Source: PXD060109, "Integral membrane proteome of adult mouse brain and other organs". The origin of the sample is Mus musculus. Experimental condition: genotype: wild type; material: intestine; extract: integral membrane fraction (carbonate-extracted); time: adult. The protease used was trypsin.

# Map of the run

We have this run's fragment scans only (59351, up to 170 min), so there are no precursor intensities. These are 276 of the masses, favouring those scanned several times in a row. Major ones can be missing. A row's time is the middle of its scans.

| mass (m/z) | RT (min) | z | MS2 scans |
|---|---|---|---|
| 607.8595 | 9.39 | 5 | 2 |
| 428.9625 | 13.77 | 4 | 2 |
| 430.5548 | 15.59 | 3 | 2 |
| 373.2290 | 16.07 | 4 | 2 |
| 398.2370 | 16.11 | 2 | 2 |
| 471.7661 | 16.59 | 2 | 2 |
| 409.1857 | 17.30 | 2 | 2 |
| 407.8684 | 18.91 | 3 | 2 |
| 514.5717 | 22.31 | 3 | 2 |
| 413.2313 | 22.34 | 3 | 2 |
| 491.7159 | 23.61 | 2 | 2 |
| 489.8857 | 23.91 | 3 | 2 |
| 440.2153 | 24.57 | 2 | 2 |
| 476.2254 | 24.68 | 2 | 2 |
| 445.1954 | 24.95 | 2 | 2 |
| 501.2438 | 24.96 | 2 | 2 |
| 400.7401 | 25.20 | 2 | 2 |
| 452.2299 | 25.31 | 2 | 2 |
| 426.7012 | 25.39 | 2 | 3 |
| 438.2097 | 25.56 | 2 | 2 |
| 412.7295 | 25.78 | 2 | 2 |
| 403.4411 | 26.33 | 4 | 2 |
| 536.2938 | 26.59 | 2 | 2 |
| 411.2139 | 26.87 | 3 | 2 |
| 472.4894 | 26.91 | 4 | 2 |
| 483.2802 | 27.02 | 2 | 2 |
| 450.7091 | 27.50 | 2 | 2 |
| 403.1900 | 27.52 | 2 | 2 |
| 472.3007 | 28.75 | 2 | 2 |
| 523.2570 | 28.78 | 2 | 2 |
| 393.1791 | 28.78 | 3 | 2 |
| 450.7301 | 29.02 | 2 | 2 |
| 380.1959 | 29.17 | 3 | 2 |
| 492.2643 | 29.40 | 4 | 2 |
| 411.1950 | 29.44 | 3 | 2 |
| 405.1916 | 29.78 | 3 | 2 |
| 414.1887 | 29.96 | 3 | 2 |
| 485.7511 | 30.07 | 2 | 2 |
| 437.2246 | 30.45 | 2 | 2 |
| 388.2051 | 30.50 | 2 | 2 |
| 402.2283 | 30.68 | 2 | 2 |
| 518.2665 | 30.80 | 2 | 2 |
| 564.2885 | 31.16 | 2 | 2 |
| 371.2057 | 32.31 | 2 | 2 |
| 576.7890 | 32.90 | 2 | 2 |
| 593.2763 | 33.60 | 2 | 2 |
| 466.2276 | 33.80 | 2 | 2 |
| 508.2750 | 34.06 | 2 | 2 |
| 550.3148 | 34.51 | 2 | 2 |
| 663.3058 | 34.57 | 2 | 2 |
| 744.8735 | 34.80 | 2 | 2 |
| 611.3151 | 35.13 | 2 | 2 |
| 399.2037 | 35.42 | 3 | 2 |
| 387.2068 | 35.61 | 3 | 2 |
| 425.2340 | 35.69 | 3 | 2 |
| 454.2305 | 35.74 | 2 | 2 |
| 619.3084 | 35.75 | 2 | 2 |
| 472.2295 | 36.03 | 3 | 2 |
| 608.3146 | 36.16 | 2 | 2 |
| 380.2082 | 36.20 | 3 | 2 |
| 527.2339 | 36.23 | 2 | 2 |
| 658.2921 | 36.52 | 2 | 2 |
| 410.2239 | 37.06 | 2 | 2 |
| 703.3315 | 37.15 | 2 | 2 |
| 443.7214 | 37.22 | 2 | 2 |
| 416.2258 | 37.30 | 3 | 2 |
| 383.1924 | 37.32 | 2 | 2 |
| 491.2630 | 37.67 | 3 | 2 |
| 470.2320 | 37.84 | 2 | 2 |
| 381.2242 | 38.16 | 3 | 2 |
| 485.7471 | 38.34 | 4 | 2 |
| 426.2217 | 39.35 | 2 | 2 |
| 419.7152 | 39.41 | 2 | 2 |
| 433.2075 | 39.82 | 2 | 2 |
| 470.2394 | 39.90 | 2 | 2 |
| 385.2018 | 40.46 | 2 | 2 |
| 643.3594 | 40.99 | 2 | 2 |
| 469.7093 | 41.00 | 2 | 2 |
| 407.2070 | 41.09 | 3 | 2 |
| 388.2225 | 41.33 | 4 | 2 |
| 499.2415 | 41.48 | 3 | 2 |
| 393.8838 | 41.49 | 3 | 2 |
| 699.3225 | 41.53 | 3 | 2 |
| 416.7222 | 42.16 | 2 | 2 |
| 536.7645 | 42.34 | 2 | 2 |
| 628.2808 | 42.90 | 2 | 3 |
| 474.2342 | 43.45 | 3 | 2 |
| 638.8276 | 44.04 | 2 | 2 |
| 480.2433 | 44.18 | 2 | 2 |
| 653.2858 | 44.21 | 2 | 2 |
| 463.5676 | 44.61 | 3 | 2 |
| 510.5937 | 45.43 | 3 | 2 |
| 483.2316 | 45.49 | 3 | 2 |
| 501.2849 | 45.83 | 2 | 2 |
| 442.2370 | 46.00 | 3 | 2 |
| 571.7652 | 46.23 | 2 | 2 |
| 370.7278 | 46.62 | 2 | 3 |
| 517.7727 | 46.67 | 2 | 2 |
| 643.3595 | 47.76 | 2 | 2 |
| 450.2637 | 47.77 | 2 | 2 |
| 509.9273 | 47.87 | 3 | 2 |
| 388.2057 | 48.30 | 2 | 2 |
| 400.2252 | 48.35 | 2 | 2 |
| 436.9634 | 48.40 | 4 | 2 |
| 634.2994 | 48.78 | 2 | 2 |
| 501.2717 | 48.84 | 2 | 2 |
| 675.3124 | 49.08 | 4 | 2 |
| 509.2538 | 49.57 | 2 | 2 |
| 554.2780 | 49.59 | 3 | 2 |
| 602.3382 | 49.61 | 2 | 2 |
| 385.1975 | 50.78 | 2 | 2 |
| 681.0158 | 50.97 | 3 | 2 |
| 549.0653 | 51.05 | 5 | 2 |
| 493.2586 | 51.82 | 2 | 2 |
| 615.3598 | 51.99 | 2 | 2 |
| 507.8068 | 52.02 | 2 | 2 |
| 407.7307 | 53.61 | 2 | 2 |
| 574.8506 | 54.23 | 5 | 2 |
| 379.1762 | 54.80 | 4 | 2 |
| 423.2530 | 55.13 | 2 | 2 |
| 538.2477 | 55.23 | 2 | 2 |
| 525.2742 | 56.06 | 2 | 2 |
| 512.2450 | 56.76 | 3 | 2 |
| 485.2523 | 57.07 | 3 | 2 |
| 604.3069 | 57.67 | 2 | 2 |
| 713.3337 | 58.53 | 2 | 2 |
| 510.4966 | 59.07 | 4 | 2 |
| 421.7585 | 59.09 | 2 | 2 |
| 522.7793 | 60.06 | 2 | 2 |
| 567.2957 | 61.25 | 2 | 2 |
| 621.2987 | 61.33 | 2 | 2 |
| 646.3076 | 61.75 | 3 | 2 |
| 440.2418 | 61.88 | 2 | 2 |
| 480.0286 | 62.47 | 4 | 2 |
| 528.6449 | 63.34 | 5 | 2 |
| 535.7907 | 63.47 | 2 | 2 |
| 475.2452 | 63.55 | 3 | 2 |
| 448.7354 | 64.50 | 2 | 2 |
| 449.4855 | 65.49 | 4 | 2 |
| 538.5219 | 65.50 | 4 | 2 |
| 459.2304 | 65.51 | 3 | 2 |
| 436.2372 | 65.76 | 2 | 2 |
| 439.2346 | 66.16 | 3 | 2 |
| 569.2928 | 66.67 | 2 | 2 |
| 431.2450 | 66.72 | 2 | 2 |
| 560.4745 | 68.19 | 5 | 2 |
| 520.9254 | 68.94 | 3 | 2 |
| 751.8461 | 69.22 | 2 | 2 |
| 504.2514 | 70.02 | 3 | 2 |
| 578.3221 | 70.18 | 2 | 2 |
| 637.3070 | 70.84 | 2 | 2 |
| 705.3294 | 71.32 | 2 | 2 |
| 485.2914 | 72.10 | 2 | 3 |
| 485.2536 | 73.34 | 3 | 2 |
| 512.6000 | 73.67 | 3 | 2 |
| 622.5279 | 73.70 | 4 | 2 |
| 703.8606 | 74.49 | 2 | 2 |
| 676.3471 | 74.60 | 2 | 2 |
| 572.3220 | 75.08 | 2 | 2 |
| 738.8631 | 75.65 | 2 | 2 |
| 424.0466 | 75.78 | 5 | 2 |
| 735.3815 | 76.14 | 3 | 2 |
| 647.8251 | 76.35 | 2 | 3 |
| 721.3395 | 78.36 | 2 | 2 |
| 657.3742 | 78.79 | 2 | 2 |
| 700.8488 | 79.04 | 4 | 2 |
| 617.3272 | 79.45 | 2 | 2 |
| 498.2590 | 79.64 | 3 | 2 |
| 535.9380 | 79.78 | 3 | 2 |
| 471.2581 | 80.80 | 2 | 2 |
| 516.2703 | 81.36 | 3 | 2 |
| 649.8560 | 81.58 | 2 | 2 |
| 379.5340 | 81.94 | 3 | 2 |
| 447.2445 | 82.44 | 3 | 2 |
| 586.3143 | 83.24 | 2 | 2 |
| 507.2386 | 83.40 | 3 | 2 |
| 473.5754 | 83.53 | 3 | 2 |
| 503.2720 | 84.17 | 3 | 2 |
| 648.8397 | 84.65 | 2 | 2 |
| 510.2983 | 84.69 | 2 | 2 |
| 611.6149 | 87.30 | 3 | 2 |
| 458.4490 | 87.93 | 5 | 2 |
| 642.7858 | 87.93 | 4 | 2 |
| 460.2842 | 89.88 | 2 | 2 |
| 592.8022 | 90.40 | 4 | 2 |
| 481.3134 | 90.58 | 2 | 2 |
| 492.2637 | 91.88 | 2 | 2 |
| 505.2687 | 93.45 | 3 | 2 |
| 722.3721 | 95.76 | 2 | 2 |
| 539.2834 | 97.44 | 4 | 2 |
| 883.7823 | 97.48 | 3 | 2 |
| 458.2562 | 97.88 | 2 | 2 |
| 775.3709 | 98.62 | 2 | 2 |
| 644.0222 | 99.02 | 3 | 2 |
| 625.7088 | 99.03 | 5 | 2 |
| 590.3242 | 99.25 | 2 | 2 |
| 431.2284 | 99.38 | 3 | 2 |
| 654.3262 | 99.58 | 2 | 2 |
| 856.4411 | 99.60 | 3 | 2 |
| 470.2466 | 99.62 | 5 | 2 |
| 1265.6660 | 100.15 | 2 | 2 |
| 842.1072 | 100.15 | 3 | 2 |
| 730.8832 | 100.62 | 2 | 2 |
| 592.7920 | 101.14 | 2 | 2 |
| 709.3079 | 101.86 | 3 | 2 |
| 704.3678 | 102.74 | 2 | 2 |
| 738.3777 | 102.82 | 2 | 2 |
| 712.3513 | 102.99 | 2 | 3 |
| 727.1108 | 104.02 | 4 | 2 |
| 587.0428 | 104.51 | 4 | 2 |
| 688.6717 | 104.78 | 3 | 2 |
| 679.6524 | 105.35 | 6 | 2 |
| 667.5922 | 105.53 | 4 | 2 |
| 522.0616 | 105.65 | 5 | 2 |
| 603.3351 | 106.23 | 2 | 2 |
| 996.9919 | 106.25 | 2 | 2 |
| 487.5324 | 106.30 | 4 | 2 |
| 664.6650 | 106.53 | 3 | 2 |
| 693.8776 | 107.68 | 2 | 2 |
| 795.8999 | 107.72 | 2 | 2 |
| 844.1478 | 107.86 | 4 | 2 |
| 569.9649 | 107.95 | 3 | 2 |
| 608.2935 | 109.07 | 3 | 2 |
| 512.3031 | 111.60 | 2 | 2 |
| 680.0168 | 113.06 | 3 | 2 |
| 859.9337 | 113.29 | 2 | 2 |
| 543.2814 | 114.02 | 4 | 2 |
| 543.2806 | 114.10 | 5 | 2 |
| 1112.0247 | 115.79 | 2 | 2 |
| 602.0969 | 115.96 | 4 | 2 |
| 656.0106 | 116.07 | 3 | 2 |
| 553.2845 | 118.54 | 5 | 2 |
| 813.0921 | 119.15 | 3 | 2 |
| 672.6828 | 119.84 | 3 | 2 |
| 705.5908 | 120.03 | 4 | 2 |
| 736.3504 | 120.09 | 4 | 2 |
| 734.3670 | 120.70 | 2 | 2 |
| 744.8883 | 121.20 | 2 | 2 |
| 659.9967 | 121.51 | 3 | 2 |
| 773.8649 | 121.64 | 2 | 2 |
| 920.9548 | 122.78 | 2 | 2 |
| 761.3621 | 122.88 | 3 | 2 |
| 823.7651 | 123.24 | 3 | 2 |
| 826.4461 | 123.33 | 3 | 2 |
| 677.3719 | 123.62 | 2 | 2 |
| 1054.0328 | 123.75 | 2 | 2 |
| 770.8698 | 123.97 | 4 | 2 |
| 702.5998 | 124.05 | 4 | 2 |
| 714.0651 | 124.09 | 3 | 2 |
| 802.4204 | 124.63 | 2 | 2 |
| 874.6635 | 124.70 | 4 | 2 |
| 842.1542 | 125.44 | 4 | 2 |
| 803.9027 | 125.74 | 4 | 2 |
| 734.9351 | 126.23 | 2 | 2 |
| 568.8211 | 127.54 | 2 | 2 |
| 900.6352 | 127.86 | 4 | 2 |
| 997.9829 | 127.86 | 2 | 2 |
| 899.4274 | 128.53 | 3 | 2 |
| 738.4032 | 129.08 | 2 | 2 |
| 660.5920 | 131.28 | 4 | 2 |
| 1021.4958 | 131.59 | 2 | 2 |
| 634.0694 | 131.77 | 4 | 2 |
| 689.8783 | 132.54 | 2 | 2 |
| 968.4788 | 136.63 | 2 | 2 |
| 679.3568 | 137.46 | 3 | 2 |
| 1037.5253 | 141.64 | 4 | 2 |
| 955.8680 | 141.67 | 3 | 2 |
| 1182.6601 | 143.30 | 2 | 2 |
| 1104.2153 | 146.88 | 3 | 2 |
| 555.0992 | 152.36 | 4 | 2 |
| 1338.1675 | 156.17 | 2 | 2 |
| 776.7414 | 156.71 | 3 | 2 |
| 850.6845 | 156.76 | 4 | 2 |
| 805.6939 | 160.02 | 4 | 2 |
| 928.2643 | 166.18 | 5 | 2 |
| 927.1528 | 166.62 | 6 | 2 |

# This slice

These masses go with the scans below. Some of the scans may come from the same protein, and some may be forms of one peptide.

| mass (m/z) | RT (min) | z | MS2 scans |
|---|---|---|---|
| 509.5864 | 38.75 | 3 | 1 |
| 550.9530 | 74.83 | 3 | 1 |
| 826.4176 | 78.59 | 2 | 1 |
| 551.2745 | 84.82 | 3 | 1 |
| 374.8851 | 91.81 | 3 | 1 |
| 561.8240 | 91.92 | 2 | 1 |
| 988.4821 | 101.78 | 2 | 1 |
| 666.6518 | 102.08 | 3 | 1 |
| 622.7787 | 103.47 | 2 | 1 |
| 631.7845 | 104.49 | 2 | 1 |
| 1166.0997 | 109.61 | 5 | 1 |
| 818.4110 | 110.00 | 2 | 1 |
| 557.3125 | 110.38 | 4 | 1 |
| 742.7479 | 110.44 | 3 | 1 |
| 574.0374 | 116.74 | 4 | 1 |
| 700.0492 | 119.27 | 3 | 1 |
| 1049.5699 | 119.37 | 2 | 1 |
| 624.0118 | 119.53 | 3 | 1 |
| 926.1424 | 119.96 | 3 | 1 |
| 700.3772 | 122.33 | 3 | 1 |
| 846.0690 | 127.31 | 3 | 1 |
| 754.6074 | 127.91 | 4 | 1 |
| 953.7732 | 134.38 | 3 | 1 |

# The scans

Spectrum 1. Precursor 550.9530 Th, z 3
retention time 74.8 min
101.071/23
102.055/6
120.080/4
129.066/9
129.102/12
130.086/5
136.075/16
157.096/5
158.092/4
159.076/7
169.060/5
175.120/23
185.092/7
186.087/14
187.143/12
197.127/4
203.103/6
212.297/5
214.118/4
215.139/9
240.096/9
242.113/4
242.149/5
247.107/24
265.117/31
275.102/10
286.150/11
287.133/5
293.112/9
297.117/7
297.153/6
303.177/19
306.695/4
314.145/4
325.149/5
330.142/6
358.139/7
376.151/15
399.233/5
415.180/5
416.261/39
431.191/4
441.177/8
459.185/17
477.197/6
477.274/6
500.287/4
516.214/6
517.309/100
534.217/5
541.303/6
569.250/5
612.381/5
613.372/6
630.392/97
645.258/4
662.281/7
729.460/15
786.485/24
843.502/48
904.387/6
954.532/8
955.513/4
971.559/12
Ions assigned:
y1 +R 175.12
y2 +Q 303.18
y3 +L 416.26
y4 +T 517.31
y5 +L 630.39
y6 +V 729.46
y7 +G 786.49
y8 +G 843.50
y9 +Q 971.56
b2 +EY 293.11
y1-NH3 158.09
y2-NH3 286.15
y3-NH3 399.23
y4-NH3 500.29
y5-H2O 612.38
y5-NH3 613.37
y5-H2O^2+ 306.70
y9-NH3 954.53
y9-H2O^2+ 477.27
y10-H2O^2+ 541.30
b2-H2O 275.10
b3-H2O 376.15
b4-H2O 477.20
b5-H2O 534.22
b6-H2O 662.28
b9-H2O 904.39
a1 102.06
a2 265.12
internal GV-CO 129.10
internal GV 157.10
internal TG 159.08
internal TT-H2O 185.09
internal GQ 186.09
internal LT-CO 187.14
internal LT-H2O 197.13
internal TT 203.10
internal GGV 214.12
internal LT 215.14
internal LQ 242.15
internal TGQ 287.13
internal GQQ 314.15
Imm-Q 101.07
Imm-Y 136.08
Peptide matches:
1) EYTTGQQGGVLTLQR: 99%

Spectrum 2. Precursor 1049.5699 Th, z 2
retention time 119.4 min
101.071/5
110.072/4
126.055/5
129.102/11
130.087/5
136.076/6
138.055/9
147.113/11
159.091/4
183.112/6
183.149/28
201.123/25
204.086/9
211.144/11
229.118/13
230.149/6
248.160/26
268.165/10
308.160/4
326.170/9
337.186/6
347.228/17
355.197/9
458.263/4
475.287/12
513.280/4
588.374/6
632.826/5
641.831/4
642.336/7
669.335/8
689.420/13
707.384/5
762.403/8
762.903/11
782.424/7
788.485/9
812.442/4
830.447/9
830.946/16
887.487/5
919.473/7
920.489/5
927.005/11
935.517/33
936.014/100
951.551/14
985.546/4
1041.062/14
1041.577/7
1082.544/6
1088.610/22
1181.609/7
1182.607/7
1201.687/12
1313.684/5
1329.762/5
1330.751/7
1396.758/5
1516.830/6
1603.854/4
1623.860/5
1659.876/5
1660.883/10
Ions assigned:
y1 +K 147.11
y2 +T 248.16
y3 +V 347.23
y4 +Q 475.29
y5 +L 588.37
y6 +T 689.42
y7 +V 788.49
y8 +Y 951.55
y9 +H 1088.61
y10 +L 1201.69
y11 +Q 1329.76
y14 +GSW 1659.88
y14^2+ 830.45
y16^2+ +PI 935.52
b2 +EV 229.12
b3 +P 326.17
b14 1623.86
y1-H2O 129.10
y1-NH3 130.09
y2-H2O 230.15
y4-NH3 458.26
y16-NH3^2+ 927.01
b3-H2O 308.16
a2 201.12
precursor-NH3^2+ 1041.06
internal PI-CO 183.15
internal PI 211.14
internal PIG 268.17
internal PIGS 355.20
internal LHYV 513.28
internal PIGSWQ 669.34
Imm-Q 101.07
Imm-H 110.07
Imm-Y 136.08
Imm-W 159.09
y14^2+ M+1 830.95
Peptide matches:
1) EVPIGSWQLHYVTLQVTK: 99%

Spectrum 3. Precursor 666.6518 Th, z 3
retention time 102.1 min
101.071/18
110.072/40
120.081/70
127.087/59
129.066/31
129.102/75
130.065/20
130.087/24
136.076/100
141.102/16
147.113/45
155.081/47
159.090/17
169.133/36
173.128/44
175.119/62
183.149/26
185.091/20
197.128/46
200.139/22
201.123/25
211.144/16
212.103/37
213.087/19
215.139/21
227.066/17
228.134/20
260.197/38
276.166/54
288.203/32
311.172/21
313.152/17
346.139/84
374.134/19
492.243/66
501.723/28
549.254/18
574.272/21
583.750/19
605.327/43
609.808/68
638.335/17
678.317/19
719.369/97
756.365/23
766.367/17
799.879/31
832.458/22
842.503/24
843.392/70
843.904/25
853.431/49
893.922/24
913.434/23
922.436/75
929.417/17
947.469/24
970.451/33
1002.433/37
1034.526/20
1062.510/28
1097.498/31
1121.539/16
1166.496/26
Ions assigned:
y1 +R 175.12
y2 +T 276.17
y4 +SE 492.24
y5 +L 605.33
y6 +N 719.37
y7 +I 832.46
y8 +D 947.47
y14^2+ 756.37
y15^2+ +S 799.88
y16^2+ +S 843.39
y17^2+ +T 893.92
y18^2+ +G 922.44
b2 +GP 155.08
b3 +G 212.10
b4 +T 313.15
b13 1166.50
y18-H2O^2+ 913.43
a2 127.09
internal GGL 228.13
Peptide matches:
1) GPGTSSGGLSIDDINLSETR + a sodium ion in place of a proton (+21.982 Da) (site open): 90%

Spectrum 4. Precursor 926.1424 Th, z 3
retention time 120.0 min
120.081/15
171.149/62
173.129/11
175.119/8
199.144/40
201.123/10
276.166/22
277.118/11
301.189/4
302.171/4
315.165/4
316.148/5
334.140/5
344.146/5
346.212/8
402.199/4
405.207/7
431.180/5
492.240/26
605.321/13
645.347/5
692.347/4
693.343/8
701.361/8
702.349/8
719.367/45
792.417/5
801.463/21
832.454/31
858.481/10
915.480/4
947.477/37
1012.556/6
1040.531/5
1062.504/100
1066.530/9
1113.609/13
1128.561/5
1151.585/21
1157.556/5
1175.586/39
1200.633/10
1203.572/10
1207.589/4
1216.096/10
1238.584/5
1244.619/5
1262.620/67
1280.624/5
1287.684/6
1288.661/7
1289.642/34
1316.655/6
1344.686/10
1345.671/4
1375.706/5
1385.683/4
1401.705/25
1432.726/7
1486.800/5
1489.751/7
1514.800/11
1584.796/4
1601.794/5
Against scan 3, this peptide measures about 778.47 Da heavier. Recurring here: scan 3's y1, y2, y4, y5, y6, y7 and y8.
Ions assigned:
y1 +R 175.12
y2 +T 276.17
y3 +E 405.21
y4 +S 492.24
y5 +L 605.32
y6 +N 719.37
y7 +I 832.45
y8 +D 947.48
y9 +D 1062.50
y10 +I 1175.59
y11 +S 1262.62
y12 +L 1375.71
y13 +G 1432.73
y14 +G 1489.75
y21^2+ 1066.53
y23^2+ +GL 1151.59
y24^2+ +E 1216.10
y25^2+ +F 1289.64
b2 +VV 199.14
b3 +F 346.21
b7 801.46
b8 +G 858.48
b10 +PG 1012.56
b11 +T 1113.61
b12 +S 1200.63
b14 +SG 1344.69
b15 +G 1401.71
b15^2+ 701.36
b16 +L 1514.80
b19^2+ +SID 915.48
y11-H2O 1244.62
y24-NH3^2+ 1207.59
y25-H2O^2+ 1280.62
b15-H2O^2+ 692.35
b17-NH3 1584.80
b17-H2O^2+ 792.42
a2 171.15
a16 1486.80
internal LS-CO 173.13
internal LS 201.12
internal FE 277.12
internal NLS 315.17
internal SID 316.15
internal FEG 334.14
internal IDD 344.15
Imm-F 120.08
Peptide matches:
1) VVFEGLRGPGTSSGGLSIDDINLSETR: 99%

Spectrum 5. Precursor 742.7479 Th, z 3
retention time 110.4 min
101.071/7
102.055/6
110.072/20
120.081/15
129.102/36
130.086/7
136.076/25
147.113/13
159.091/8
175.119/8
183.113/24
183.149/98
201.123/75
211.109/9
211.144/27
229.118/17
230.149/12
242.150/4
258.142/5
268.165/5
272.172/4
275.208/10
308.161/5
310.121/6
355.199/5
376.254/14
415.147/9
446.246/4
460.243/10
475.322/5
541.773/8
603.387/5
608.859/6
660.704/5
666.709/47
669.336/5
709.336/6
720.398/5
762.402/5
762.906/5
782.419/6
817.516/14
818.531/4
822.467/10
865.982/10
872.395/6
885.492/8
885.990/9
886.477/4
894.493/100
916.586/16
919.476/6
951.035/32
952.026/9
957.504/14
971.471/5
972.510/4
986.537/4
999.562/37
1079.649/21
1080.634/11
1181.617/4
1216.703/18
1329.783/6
Relative to scan 2, this peptide measures about 128.10 Da heavier. Recurring here: scan 2's b2 and y1. Shifted by that mass: that scan's y2 to 376.25 (y3 here), y3 to 475.32 (y4 here), y4 to 603.39 (y5 here), y6 to 817.52 (y7 here), y7 to 916.59 (y8 here).
Ions assigned:
y1 +K 147.11
y2 +K 275.21
y3 +T 376.25
y4 +V 475.32
y5 +Q 603.39
y7 +TL 817.52
y8 +V 916.59
y9 +Y 1079.65
y10 +H 1216.70
y10^2+ 608.86
y11 +L 1329.78
y13^2+ +WQ 822.47
y14^2+ +S 865.98
y15^2+ +G 894.49
y16^2+ +I 951.04
y17^2+ +P 999.56
y17^3+ 666.71
b2 +EV 229.12
y1-H2O 129.10
y1-NH3 130.09
y15-H2O^2+ 885.49
y15-NH3^2+ 885.99
b2-H2O 211.11
b3-H2O 308.16
a1 102.06
a2 201.12
internal PI-CO 183.15
internal PI 211.14
internal TK 230.15
internal QL 242.15
internal PIG 268.17
internal PIGS 355.20
internal PIGSWQ 669.34
Imm-Q 101.07
Imm-H 110.07
Imm-Y 136.08
Imm-W 159.09
Peptide matches:
1) EVPIGSWQLHYVTLQVTKK: 99%

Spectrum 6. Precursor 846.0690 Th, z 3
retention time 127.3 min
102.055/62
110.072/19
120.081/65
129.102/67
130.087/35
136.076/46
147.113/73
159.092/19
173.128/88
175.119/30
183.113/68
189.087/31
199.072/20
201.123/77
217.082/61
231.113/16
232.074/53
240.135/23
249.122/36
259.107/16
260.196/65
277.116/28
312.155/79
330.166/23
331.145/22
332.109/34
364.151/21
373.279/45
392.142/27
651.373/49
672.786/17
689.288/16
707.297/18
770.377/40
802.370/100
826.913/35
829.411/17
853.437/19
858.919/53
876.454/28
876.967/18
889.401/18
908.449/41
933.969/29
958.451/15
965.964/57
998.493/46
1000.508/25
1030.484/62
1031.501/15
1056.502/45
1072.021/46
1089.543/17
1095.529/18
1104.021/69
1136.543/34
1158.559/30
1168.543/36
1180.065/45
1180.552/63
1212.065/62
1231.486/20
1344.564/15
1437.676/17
Ions assigned:
y1 +K 147.11
y2 +L 260.20
y3 +L 373.28
y5 +YD 651.37
y7 +SD 853.44
y8 +F 1000.51
y13^2+ 802.37
y14^2+ +I 858.92
y15^2+ +V 908.45
y16^2+ +D 965.96
y17^2+ +E 1030.48
y18^2+ +F 1104.02
y19^2+ +E 1168.54
y20^2+ +S 1212.07
b2 +IS 201.12
b3 +E 330.17
y1-H2O 129.10
y1-NH3 130.09
y13-CH4SO^2+ 770.38
y14-CH4SO^2+ 826.91
y15-CH4SO^2+ 876.45
y16-CH4SO^2+ 933.97
y17-CH4SO^2+ 998.49
y18-CH4SO^2+ 1072.02
y19-CH4SO^2+ 1136.54
y20-CH4SO^2+ 1180.07
b2-H2O 183.11
b3-H2O 312.16
a2 173.13
internal SE-CO 189.09
internal SE-H2O 199.07
internal SE 217.08
internal EF-CO 249.12
internal EF-H2O 259.11
internal EF 277.12
internal SEF 364.15
internal FED 392.14
Imm-E 102.06
Imm-F 120.08
Imm-Y 136.08
Peptide matches:
1) ISEFEDVIGQRM(+15.99)DFSDYDLLK: 99%

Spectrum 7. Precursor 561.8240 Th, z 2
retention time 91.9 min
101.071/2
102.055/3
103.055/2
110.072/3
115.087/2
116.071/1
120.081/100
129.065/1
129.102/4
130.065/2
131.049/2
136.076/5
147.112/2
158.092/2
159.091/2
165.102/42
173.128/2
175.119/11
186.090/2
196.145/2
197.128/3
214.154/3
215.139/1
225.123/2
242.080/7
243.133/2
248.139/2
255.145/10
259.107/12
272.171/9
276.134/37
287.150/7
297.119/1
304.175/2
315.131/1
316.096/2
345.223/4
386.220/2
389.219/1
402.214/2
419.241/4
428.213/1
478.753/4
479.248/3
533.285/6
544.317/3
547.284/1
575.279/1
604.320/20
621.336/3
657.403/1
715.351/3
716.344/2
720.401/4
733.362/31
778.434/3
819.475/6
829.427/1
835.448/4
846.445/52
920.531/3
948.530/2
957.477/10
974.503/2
Ions assigned:
y1 +R 175.12
y3 +GL 345.22
y5 +FE 621.34
y6 +V 720.40
y7 +V 819.48
b2 +FR 304.18
b6 778.43
b7 +G 835.45
b8 +L 948.53
y1-NH3 158.09
y5-NH3 604.32
b2-NH3 287.15
b3-NH3 386.22
a8 920.53
Imm-E 102.06
Imm-F 120.08
Peptide matches:
1) FRVVFEGLR: 99%

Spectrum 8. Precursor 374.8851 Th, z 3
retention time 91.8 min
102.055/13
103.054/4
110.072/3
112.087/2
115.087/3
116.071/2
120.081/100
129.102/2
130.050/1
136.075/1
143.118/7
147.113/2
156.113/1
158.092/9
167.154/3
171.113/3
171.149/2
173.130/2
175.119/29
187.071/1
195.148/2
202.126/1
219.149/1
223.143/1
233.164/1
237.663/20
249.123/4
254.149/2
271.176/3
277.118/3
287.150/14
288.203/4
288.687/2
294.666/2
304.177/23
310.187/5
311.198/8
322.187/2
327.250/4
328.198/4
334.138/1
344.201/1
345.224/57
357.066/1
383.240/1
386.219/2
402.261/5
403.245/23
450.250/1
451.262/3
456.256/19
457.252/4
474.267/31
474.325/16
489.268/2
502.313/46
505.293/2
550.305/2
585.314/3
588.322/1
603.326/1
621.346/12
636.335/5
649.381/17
The same neutral mass as scan 7, in a different charge state and at about the same time. The peaks in common include that scan's b2, y1 and y3.
Ions assigned:
y1 +R 175.12
y2 +L 288.20
y3 +G 345.22
y4 +E 474.27
b2 +FR 304.18
b3 +V 403.25
b3^2+ 202.13
b4 +V 502.31
b5 +F 649.38
y1-NH3 158.09
y2-NH3 271.18
y3-NH3 328.20
y4-H2O 456.26
y5-H2O 603.33
b2-NH3 287.15
b3-NH3 386.22
internal GL-CO 143.12
internal GL 171.11
internal EG 187.07
internal FE-CO 249.12
internal FE 277.12
internal FEG 334.14
Imm-E 102.06
Imm-R-NH3 112.09
Imm-F 120.08
Peptide matches:
1) FRVVFEGLR: 99%

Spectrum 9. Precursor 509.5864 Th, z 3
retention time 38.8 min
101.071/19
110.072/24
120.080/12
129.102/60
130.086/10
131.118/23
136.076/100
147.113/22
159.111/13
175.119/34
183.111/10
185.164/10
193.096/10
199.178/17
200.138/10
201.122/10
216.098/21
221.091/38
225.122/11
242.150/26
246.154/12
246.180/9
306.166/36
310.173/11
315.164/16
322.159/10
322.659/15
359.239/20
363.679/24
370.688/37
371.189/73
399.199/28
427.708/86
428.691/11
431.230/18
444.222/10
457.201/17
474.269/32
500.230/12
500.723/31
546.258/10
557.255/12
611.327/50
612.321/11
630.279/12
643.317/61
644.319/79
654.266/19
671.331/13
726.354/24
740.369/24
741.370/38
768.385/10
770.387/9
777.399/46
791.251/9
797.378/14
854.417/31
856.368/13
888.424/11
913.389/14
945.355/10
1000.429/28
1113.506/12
Ions assigned:
y1 +K 147.11
y5 630.28
y7 +PE 856.37
y7^2+ 428.69
y8 +G 913.39
y8^2+ 457.20
y9 +S 1000.43
y9^2+ 500.72
y10 +L 1113.51
y10^2+ 557.26
b3 +VSQ 315.16
y1-H2O 129.10
y1-NH3 130.09
a2 159.11
Imm-Q 101.07
Imm-H 110.07
Peptide matches:
1) VSQVLSGPESDH(+57.02)SK: 65%
2) VSQVLSGPESD(+57.02)HSK: 10%

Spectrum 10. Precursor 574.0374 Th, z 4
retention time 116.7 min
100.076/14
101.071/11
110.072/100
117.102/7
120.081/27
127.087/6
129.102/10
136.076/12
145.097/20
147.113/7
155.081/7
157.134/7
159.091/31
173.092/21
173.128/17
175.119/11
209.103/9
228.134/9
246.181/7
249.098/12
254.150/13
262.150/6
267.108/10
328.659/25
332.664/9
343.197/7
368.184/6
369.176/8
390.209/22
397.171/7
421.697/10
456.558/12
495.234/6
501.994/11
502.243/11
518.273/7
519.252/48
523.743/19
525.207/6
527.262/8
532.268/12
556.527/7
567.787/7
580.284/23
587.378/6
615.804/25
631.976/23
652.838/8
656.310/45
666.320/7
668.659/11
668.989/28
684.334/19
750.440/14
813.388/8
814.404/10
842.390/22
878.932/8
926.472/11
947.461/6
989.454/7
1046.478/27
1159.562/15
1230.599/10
Ions assigned:
y1 +R 175.12
y2 +S 262.15
y3 +Q 390.21
y4 +E 519.25
y5 +H 656.31
y5^2+ 328.66
y6 +W 842.39
y6^2+ 421.70
y7 +F 989.45
y7^2+ 495.23
y8 +G 1046.48
y8^2+ 523.74
y9 +L 1159.56
y9^2+ 580.28
y10 +A 1230.60
y10^2+ 615.80
y11^2+ +H 684.33
y11^3+ 456.56
y13^2+ +FL 814.40
y14^2+ +E 878.93
y15^2+ +H 947.46
y15^3+ 631.98
b2 +AT 173.09
b6 666.32
b7 +F 813.39
b8 +L 926.47
b9^2+ +H 532.27
b10^2+ +A 567.79
b12^2+ +LG 652.84
b2-H2O 155.08
b3-H2O 254.15
a2 145.10
internal HA 209.10
internal VQ 228.13
internal HE-H2O 249.10
internal HE 267.11
internal HEFL 527.26
Imm-Q 101.07
Imm-H 110.07
Imm-F 120.08
Imm-W 159.09
Peptide matches:
1) ATVQHEFLHALGFWHEQSR: 99%

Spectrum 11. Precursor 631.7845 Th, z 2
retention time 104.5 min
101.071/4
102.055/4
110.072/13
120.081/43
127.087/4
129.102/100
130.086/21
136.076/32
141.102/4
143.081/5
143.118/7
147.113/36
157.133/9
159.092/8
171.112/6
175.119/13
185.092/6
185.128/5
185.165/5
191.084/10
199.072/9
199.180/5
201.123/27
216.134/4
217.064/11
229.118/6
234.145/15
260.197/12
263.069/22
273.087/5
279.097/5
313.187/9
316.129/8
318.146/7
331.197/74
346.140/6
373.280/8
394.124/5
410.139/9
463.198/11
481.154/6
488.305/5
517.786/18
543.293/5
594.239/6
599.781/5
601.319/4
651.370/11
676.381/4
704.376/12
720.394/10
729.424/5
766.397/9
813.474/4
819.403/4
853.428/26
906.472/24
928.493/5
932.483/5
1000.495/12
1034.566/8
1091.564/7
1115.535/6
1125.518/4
Against scan 6, the neutral mass is about 1273.63 Da lighter. Shared peaks include that scan's y1, y2, y3, y5, y7 and y8.
Ions assigned:
y1 +K 147.11
y2 +L 260.20
y3 +L 373.28
y4 +D 488.31
y5 +Y 651.37
y6 +D 766.40
y7 +S 853.43
y8 +F 1000.50
b2 +M(+15.99)D 263.07
b3 +F 410.14
y1-H2O 129.10
y1-NH3 130.09
b2-CH4SO 199.07
b3-CH4SO 346.14
precursor-CH4SO^2+ 599.78
internal DYD 394.12
internal SDYD 481.15
Imm-F 120.08
Imm-Y 136.08
Peptide matches:
1) M(+15.99)DFSDYDLLK: 99%
Likely interfering peptide: DIKWEFIPSK [z=2] - b2 229.12, y2 234.15, y3 331.20, b4 543.29, y6 720.39, b6 819.40, y7 906.47, b7 932.48, y8 1034.57

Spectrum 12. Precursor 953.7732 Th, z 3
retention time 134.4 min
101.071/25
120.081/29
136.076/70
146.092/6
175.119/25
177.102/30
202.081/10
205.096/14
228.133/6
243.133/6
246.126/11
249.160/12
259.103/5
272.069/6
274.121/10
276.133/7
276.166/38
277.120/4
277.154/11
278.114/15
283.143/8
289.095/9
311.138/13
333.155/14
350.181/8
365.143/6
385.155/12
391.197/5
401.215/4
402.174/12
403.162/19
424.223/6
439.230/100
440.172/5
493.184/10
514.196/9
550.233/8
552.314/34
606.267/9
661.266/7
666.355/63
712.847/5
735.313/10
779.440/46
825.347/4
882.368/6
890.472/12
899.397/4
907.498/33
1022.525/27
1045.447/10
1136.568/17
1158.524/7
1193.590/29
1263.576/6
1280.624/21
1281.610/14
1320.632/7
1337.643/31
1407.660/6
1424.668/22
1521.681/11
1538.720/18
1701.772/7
Ions assigned:
y1 +R 175.12
y2 +T 276.17
y3 +Y 439.23
y4 +I 552.31
y5 +N 666.36
y6 +L 779.44
y7 +Q 907.50
y8 +D 1022.53
y9 +N 1136.57
y10 +G 1193.59
y11 +S 1280.62
y12 +G 1337.64
y13 +S 1424.67
y13^2+ 712.85
y14 +N 1538.72
y15 +Y 1701.77
b2 +GF 205.10
b3 +Q 333.16
b4 +C(+57.02) 493.18
b5 +L 606.27
b6 +E 735.31
b8 +FY 1045.45
b9 +L 1158.52
y7-NH3 890.47
y13-NH3 1407.66
y14-NH3 1521.68
a2 177.10
internal NS 202.08
internal LN 228.13
internal LE 243.13
internal C(+57.02)L-CO 246.13
internal YL-CO 249.16
internal NSG 259.10
internal C(+57.02)L 274.12
internal FQ 276.13
internal EF 277.12
internal YL 277.15
internal YN 278.11
internal FY-CO 283.14
internal QC(+57.02) 289.10
internal FY 311.14
internal YNS 365.14
internal C(+57.02)LE-H2O 385.16
internal LYN 391.20
internal C(+57.02)LE 403.16
internal FYL 424.22
internal C(+57.02)LEF 550.23
Imm-Q 101.07
Imm-F 120.08
Imm-Y 136.08
Peptide matches:
1) GFQC(+57.02)LEFYLYNSGSGNDQLNIYTR: 99%

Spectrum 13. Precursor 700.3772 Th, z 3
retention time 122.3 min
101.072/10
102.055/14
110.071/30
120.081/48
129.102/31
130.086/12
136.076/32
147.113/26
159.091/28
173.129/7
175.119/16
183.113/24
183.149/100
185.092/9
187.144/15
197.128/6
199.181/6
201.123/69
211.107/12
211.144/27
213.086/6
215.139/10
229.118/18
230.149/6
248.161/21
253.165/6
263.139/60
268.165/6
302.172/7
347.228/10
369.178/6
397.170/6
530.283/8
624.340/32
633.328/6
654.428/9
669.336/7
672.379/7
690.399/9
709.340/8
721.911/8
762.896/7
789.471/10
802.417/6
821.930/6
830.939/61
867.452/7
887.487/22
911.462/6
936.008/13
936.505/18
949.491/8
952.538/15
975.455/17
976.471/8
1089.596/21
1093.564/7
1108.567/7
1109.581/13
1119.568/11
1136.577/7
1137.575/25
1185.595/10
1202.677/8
Relative to scan 2, the neutral mass is about 0.98 Da heavier. The peaks in common include scan 2's b2, y1, y2 and y3. Shifted by that mass: that scan's y6 to 690.40, y7 to 789.47, y8 to 952.54, y9 to 1089.60, y10 to 1202.68.
Ions assigned:
y1 +K 147.11
y2 +T 248.16
y3 +V 347.23
y6 +TLQ(+0.98) 690.40
y7 +V 789.47
y8 +Y 952.54
y9 +H 1089.60
y10 +L 1202.68
y13^2+ +SWQ 802.42
y14^2+ +G 830.94
y15^2+ +I 887.49
y16^2+ +P 936.01
y16^3+ 624.34
b2 +EV 229.12
y1-H2O 129.10
y1-NH3 130.09
y2-H2O 230.15
y14-H2O^2+ 821.93
b2-H2O 211.11
a1 102.06
a2 201.12
internal PI-CO 183.15
internal TL-CO 187.14
internal VP 197.13
internal PI 211.14
internal TL 215.14
internal YV 263.14
internal PIG 268.17
internal PIGSWQ 669.34
Imm-Q 101.07
Imm-H 110.07
Imm-Y 136.08
Imm-W 159.09
y16^2+ M+1 936.51
Peptide matches:
1) EVPIGSWQLHYVTLQ(+0.98)VTK: 95%

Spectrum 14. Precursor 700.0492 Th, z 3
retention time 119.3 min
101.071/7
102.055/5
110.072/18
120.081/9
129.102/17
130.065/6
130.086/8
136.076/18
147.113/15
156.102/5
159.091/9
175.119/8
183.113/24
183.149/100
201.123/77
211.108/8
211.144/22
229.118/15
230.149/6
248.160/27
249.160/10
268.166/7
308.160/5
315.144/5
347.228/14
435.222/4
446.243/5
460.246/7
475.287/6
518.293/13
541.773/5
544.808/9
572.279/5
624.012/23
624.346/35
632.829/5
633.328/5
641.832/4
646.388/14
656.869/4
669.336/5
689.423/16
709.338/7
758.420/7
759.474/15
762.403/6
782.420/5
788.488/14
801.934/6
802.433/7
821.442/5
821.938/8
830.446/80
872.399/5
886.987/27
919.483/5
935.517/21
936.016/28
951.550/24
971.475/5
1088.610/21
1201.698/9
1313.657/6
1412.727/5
The same neutral mass as scan 2, at another charge and at about the same time. Shared peaks include scan 2's y4, y6, y7, y8, y9, y10, y14^2+ and y16^2+.
Ions assigned:
y1 +K 147.11
y2 +T 248.16
y3 +V 347.23
y4 +Q 475.29
y6 +TL 689.42
y7 +V 788.49
y8 +Y 951.55
y9 +H 1088.61
y9^2+ 544.81
y10 +L 1201.70
y12^2+ +WQ 758.42
y13^2+ +S 801.93
y14^2+ +G 830.45
y15^2+ +I 886.99
y16^2+ +P 935.52
y16^3+ 624.01
b2 +EV 229.12
y1-H2O 129.10
y1-NH3 130.09
y2-H2O 230.15
y11-NH3^2+ 656.87
y14-H2O^2+ 821.44
y14-NH3^2+ 821.94
b2-H2O 211.11
b3-H2O 308.16
a1 102.06
a2 201.12
internal PI-CO 183.15
internal PI 211.14
internal PIG 268.17
internal WQ 315.14
internal PIGSWQ 669.34
Imm-Q 101.07
Imm-H 110.07
Imm-Y 136.08
Imm-W 159.09
y16^3+ M+1 624.35
y13^2+ M+1 802.43
y16^2+ M+1 936.02
Peptide matches:
1) EVPIGSWQLHYVTLQVTK: 99%

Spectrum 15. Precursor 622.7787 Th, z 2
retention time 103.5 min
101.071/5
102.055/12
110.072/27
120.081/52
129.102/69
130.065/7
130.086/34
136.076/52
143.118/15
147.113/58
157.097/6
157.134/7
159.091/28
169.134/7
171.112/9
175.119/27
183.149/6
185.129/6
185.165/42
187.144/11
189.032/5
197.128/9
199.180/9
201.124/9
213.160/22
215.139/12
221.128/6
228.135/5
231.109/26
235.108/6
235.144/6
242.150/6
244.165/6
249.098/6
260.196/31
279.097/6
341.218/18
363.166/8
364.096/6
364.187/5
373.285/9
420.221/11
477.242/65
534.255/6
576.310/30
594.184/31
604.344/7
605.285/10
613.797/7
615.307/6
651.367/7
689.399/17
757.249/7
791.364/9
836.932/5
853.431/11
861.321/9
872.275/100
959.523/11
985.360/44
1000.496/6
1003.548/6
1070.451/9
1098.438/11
Relative to scan 11, this peptide measures about 18.01 Da lighter. The peaks in common include that scan's y1, y2, y5, y7 and y8.
Ions assigned:
y1 +K 147.11
y2 +L 260.20
y5 +YDL 651.37
y7 +SD 853.43
y8 +F 1000.50
b5 594.18
b6 +Y 757.25
b7 +D 872.28
b8 +L 985.36
b9 +L 1098.44
y1-H2O 129.10
y1-NH3 130.09
a9 1070.45
internal FS 235.11
internal DY 279.10
Imm-F 120.08
Imm-Y 136.08
Peptide matches:
1) M(+15.99)D(-18.01)FSDYDLLK: 90%

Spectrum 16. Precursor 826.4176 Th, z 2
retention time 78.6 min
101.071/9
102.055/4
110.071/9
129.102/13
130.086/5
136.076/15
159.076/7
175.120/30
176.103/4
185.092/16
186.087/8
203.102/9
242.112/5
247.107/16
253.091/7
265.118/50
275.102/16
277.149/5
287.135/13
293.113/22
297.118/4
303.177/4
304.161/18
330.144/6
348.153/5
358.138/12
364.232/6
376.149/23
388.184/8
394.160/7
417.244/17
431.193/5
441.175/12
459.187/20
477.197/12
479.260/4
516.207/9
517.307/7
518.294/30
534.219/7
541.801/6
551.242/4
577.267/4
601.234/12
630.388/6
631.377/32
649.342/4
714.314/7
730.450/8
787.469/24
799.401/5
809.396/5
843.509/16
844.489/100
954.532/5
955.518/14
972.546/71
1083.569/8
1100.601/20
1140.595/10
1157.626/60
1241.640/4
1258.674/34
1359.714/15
Against scan 1, the neutral mass is about 0.98 Da heavier. Recurring here: that scan's b2 and y1. Shifted by that mass: scan 1's y2 to 304.16, y3 to 417.24, y4 to 518.29, y5 to 631.38, y6 to 730.45.
Ions assigned:
y1 +R 175.12
y2 +Q(+0.98) 304.16
y3 +L 417.24
y4 +T 518.29
y5 +L 631.38
y6 +V 730.45
y7 +G 787.47
y8 +G 844.49
y9 +Q 972.55
y10 +Q 1100.60
y11 +G 1157.63
y12 +T 1258.67
y13 +T 1359.71
b2 +EY 293.11
b3 +T 394.16
y2-NH3 287.14
y9-H2O 954.53
y9-NH3 955.52
y10-NH3 1083.57
y10-H2O^2+ 541.80
y11-NH3 1140.60
y12-NH3 1241.64
b2-H2O 275.10
b3-H2O 376.15
b4-H2O 477.20
b5-H2O 534.22
a1 102.06
a2 265.12
internal TG 159.08
internal TT-H2O 185.09
internal GQ 186.09
internal TT 203.10
internal TTGQ 388.18
Imm-Q 101.07
Imm-Y 136.08
Peptide matches:
1) EYTTGQQGGVLTLQ(+0.98)R: 99%

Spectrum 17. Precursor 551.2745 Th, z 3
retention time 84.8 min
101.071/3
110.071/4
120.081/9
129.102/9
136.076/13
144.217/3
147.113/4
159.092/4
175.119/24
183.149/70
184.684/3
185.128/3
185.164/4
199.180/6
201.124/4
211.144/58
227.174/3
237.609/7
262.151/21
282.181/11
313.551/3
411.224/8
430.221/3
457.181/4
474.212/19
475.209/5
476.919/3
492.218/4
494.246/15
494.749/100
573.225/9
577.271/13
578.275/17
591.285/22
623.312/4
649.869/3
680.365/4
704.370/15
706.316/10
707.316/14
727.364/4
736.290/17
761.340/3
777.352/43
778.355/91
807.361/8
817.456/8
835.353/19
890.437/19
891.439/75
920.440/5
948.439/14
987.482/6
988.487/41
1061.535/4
Ions assigned:
y1 +R 175.12
y3 +W(+15.99)D 492.22
y4 +V 591.29
y5 +I 704.37
y6 +I 817.46
b5 573.23
b6 +Y 736.29
b7 +V 835.35
b8 +I 948.44
b9 +I 1061.54
y3-H2O 474.21
y3-H2O^2+ 237.61
a7 807.36
a8 920.44
Imm-Y 136.08
Imm-W 159.09
Peptide matches:
1) ADRDDYVIIVW(+15.99)DR: 75%

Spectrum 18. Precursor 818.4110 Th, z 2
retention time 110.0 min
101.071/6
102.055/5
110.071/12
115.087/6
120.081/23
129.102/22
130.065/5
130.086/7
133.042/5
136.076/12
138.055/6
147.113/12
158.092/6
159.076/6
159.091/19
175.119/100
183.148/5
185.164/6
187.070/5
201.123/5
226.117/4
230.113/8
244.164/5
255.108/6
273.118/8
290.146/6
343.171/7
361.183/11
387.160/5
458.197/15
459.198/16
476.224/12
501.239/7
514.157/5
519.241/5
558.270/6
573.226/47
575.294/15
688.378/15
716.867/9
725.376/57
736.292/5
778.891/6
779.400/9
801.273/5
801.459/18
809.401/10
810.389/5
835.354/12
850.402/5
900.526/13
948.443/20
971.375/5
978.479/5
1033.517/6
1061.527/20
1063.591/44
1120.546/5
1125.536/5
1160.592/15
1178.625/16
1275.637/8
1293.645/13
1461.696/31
Ions assigned:
y1 +R 175.12
y2 +D 290.15
y3 +W 476.22
y4 +V 575.29
y5 +I 688.38
y6 +I 801.46
y7 +V 900.53
y8 +Y 1063.59
y9 +D 1178.63
y10 +D 1293.65
y11^2+ +R 725.38
b2 +AD 187.07
b3 +R 343.17
b4 +D 458.20
b5 +D 573.23
b6 +Y 736.29
b7 +V 835.35
b8 +I 948.44
b9 +I 1061.53
b10 +V 1160.59
b12 +WD 1461.70
y1-NH3 158.09
y2-NH3 273.12
y3-NH3 459.20
y4-NH3 558.27
y10-H2O 1275.64
y11-NH3^2+ 716.87
a2 159.08
precursor-H2O^2+ 809.40
internal DRD 387.16
Imm-Y 136.08
Imm-W 159.09
Peptide matches:
1) ADRDDYVIIVWDR: 99%

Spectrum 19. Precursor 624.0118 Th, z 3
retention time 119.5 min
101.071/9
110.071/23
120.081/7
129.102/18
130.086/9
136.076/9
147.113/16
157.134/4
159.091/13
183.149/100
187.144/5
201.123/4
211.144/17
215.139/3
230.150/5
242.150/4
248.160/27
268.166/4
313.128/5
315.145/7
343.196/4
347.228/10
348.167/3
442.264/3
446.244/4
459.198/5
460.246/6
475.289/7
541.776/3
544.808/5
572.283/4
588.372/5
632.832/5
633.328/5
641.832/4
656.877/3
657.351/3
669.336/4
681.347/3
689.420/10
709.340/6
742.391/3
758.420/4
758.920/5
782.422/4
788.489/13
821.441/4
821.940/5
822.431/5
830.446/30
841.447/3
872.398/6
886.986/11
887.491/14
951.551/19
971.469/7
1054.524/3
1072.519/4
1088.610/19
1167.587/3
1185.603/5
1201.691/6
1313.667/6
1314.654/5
Against scan 2, the neutral mass is about 228.11 Da lighter. Shared peaks include that scan's y4, y5, y6, y7, y8, y9, y10 and y14^2+.
Ions assigned:
y1 +K 147.11
y2 +T 248.16
y3 +V 347.23
y4 +Q 475.29
y5 +L 588.37
y6 +T 689.42
y7 +V 788.49
y8 +Y 951.55
y9 +H 1088.61
y9^2+ 544.81
y10 +L 1201.69
y12^2+ +WQ 758.42
y14^2+ +GS 830.45
y15^2+ +I 886.99
b2 +PI 211.14
b3 +G 268.17
b6 +SWQ 669.34
b7 +L 782.42
b8^2+ +H 460.25
b9^2+ +Y 541.78
b11^2+ +VT 641.83
y1-H2O 129.10
y1-NH3 130.09
y2-H2O 230.15
y14-H2O^2+ 821.44
y14-NH3^2+ 821.94
b11-H2O^2+ 632.83
a2 183.15
internal TL-CO 187.14
internal VT 201.12
internal TL 215.14
internal QL 242.15
internal WQ 315.15
internal TLQ 343.20
internal VTLQ 442.26
internal GSWQ 459.20
Imm-Q 101.07
Imm-H 110.07
Imm-Y 136.08
Imm-W 159.09
b11-H2O^2+ M+1 633.33
y12^2+ M+1 758.92
y15^2+ M+1 887.49
Peptide matches:
1) PIGSWQLHYVTLQVTK: 99%

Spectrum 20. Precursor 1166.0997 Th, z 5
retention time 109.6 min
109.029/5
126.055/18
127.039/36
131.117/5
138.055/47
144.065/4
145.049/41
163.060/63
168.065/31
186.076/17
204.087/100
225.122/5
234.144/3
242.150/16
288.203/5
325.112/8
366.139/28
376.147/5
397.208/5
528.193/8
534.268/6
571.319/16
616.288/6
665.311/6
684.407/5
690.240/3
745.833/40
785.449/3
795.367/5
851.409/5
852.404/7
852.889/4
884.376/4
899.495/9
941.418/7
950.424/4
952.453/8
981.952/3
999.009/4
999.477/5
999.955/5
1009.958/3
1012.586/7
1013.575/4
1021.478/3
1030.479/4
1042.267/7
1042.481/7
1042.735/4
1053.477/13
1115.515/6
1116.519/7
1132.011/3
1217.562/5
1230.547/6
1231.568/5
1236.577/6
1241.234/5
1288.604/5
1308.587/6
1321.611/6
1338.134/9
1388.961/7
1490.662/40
Ions assigned: none
Peptide matches: unknown

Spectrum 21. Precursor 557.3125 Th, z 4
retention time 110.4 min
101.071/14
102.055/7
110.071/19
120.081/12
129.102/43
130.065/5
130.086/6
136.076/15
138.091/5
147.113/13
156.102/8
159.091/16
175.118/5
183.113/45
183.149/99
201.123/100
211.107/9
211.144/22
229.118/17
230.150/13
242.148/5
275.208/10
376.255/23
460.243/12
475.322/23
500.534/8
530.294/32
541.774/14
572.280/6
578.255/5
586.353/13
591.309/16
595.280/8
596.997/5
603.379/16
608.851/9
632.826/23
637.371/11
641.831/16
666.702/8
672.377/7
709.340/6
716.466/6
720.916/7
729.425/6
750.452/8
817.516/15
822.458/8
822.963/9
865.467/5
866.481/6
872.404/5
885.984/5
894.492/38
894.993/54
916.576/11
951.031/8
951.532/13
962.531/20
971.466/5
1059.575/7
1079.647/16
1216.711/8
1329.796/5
The same neutral mass as scan 5, in a different charge state and at about the same time. Recurring here: scan 5's y9, y10, y10^2+, y11, y13^2+, y15^2+, y16^2+ and y17^3+.
Ions assigned:
y1 +K 147.11
y2 +K 275.21
y3 +T 376.26
y4 +V 475.32
y5 +Q 603.38
y6 +L 716.47
y7 +T 817.52
y8 +V 916.58
y9 +Y 1079.65
y10 +H 1216.71
y10^2+ 608.85
y11 +L 1329.80
y12^2+ +Q 729.43
y13^2+ +W 822.46
y15^2+ +GS 894.49
y16^2+ +I 951.03
y17^3+ +P 666.70
b2 +EV 229.12
y1-H2O 129.10
y1-NH3 130.09
y5-NH3 586.35
y12-NH3^2+ 720.92
y15-NH3^2+ 885.98
b2-H2O 211.11
a1 102.06
a2 201.12
internal PI-CO 183.15
internal PI 211.14
internal TK 230.15
internal QL 242.15
Imm-Q 101.07
Imm-H 110.07
Imm-Y 136.08
Imm-W 159.09
y13^2+ M+1 822.96
y15^2+ M+1 894.99
y16^2+ M+1 951.53
Peptide matches:
1) EVPIGSWQLHYVTLQVTKK: 99%

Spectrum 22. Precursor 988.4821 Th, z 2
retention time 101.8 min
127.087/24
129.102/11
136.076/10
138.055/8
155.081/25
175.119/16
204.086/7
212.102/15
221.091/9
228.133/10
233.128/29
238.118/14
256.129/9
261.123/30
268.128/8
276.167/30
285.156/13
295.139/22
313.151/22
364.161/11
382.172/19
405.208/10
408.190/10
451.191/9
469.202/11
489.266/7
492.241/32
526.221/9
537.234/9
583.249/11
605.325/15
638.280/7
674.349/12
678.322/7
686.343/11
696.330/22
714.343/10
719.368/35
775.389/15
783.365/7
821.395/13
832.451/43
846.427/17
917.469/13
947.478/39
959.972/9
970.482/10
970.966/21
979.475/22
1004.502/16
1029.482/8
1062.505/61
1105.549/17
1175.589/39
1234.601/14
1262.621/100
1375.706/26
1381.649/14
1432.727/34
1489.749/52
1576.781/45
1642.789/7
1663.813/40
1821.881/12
Relative to scan 3, this peptide measures about 21.98 Da lighter. Shared peaks include that scan's b4, y1, y2, y4, y5, y6, y7 and y8.
Ions assigned:
y1 +R 175.12
y2 +T 276.17
y3 +E 405.21
y4 +S 492.24
y5 +L 605.33
y6 +N 719.37
y7 +I 832.45
y8 +D 947.48
y9 +D 1062.51
y10 +I 1175.59
y11 +S 1262.62
y12 +L 1375.71
y13 +G 1432.73
y14 +G 1489.75
y15 +S 1576.78
y16 +S 1663.81
y18 +GT 1821.88
y19^2+ +P 959.97
b2 +GP 155.08
b3 +G 212.10
b4 +T 313.15
b9 714.34
b12 +SID 1029.48
b4-H2O 295.14
b5-H2O 382.17
b6-H2O 469.20
b7-H2O 526.22
b8-H2O 583.25
b9-H2O 696.33
b10-H2O 783.37
a2 127.09
a4 285.16
a9 686.34
precursor-H2O^2+ 979.48
internal IN 228.13
internal PGT-H2O 238.12
internal PGT 256.13
Peptide matches:
1) GPGTSSGGLSIDDINLSETR: 99%

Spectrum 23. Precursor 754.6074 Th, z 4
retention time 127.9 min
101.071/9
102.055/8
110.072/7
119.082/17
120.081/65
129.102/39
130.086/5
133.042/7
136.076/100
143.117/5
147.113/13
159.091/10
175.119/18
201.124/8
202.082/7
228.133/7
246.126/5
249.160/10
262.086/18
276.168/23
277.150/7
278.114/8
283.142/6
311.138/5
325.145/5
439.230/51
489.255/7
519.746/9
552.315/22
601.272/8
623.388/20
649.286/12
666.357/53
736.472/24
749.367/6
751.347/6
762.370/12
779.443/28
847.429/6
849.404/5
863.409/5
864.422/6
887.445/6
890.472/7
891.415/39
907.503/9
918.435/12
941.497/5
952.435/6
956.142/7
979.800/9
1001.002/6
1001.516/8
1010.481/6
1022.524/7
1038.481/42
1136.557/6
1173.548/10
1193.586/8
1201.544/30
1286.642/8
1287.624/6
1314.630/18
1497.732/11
Against scan 12, the neutral mass is about 156.10 Da heavier. The peaks in common include that scan's y3, y4, y5, y6, y7, y8, y9 and y10. Moved by the same mass: that scan's b3 to 489.26 (b4 here), b4 to 649.29 (b5 here), b5 to 762.37 (b6 here), b6 to 891.42 (b7 here), b8 to 1201.54 (b9 here).
Ions assigned:
y1 +R 175.12
y2 +T 276.17
y3 +Y 439.23
y4 +I 552.32
y5 +N 666.36
y6 +L 779.44
y7 +Q 907.50
y8 +D 1022.52
y9 +N 1136.56
y10 +G 1193.59
b4 489.26
b5 +C(+57.02) 649.29
b5^2+ 325.15
b6 +L 762.37
b7 +E 891.42
b8 +F 1038.48
b8^2+ 519.75
b9 +Y 1201.54
b9^2+ 601.27
b10 +L 1314.63
y7-NH3 890.47
a8 1010.48
a9 1173.55
a10 1286.64
internal NS 202.08
internal LN 228.13
internal YN 278.11
internal FY-CO 283.14
internal FY 311.14
Imm-Q 101.07
Imm-E 102.06
Imm-F 120.08
Imm-C(cam) 133.04
Imm-Y 136.08
Peptide matches:
1) RGFQC(+57.02)LEFYLYNSGSGNDQLNIYTR: 99%

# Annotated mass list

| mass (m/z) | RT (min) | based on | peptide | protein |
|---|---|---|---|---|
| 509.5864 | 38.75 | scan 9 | VSQVLSGPESDH(+57.02)SK (uncertain) | Mep1b, if the peptide is right |
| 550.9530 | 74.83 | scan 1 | EYTTGQQGGVLTLQR | Mep1b |
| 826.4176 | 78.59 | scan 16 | EYTTGQQGGVLTLQ(+0.98)R | Mep1b |
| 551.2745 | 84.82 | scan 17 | ADRDDYVIIVW(+15.99)DR (uncertain) | Mep1b, if the peptide is right |
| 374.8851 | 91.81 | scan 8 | FRVVFEGLR | Mep1b |
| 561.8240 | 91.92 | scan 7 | FRVVFEGLR | Mep1b |
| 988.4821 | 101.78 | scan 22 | GPGTSSGGLSIDDINLSETR | Mep1b |
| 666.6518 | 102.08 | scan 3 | GPGTSSGGLSIDDINLSETR, carrying a sodium ion in place of a proton (+21.982 Da) at an undetermined site | Mep1b |
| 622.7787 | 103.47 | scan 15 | M(+15.99)D(-18.01)FSDYDLLK | Mep1b |
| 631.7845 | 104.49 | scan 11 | M(+15.99)DFSDYDLLK | Mep1b |
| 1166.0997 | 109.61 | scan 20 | no label | - |
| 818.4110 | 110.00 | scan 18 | ADRDDYVIIVWDR | Mep1b |
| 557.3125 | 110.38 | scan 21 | EVPIGSWQLHYVTLQVTKK | Mep1b |
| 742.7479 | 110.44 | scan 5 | EVPIGSWQLHYVTLQVTKK | Mep1b |
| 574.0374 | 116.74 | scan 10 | ATVQHEFLHALGFWHEQSR | Mep1b |
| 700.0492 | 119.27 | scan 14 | EVPIGSWQLHYVTLQVTK | Mep1b |
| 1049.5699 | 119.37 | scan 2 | EVPIGSWQLHYVTLQVTK | Mep1b |
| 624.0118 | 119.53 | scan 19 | PIGSWQLHYVTLQVTK | Mep1b |
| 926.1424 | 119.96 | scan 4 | VVFEGLRGPGTSSGGLSIDDINLSETR | Mep1b |
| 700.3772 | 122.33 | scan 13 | EVPIGSWQLHYVTLQ(+0.98)VTK | Mep1b |
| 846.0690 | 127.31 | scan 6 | ISEFEDVIGQRM(+15.99)DFSDYDLLK | Mep1b |
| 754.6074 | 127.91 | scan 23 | RGFQC(+57.02)LEFYLYNSGSGNDQLNIYTR | Mep1b |
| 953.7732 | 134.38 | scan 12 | GFQC(+57.02)LEFYLYNSGSGNDQLNIYTR | Mep1b |

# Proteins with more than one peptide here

- Scans 1, 2, 3, 4, 5, 6, 7, 8, 10, 11, 12, 13, 14, 15, 16, 18, 19, 21, 22 and 23: 13 peptides of Meprin A subunit beta (Mep1b, Q61847). These scans cover residues 149-180, 229-249, 337-376 and 380-427 of its 704 residues. Scans 9 and 17 may belong here too.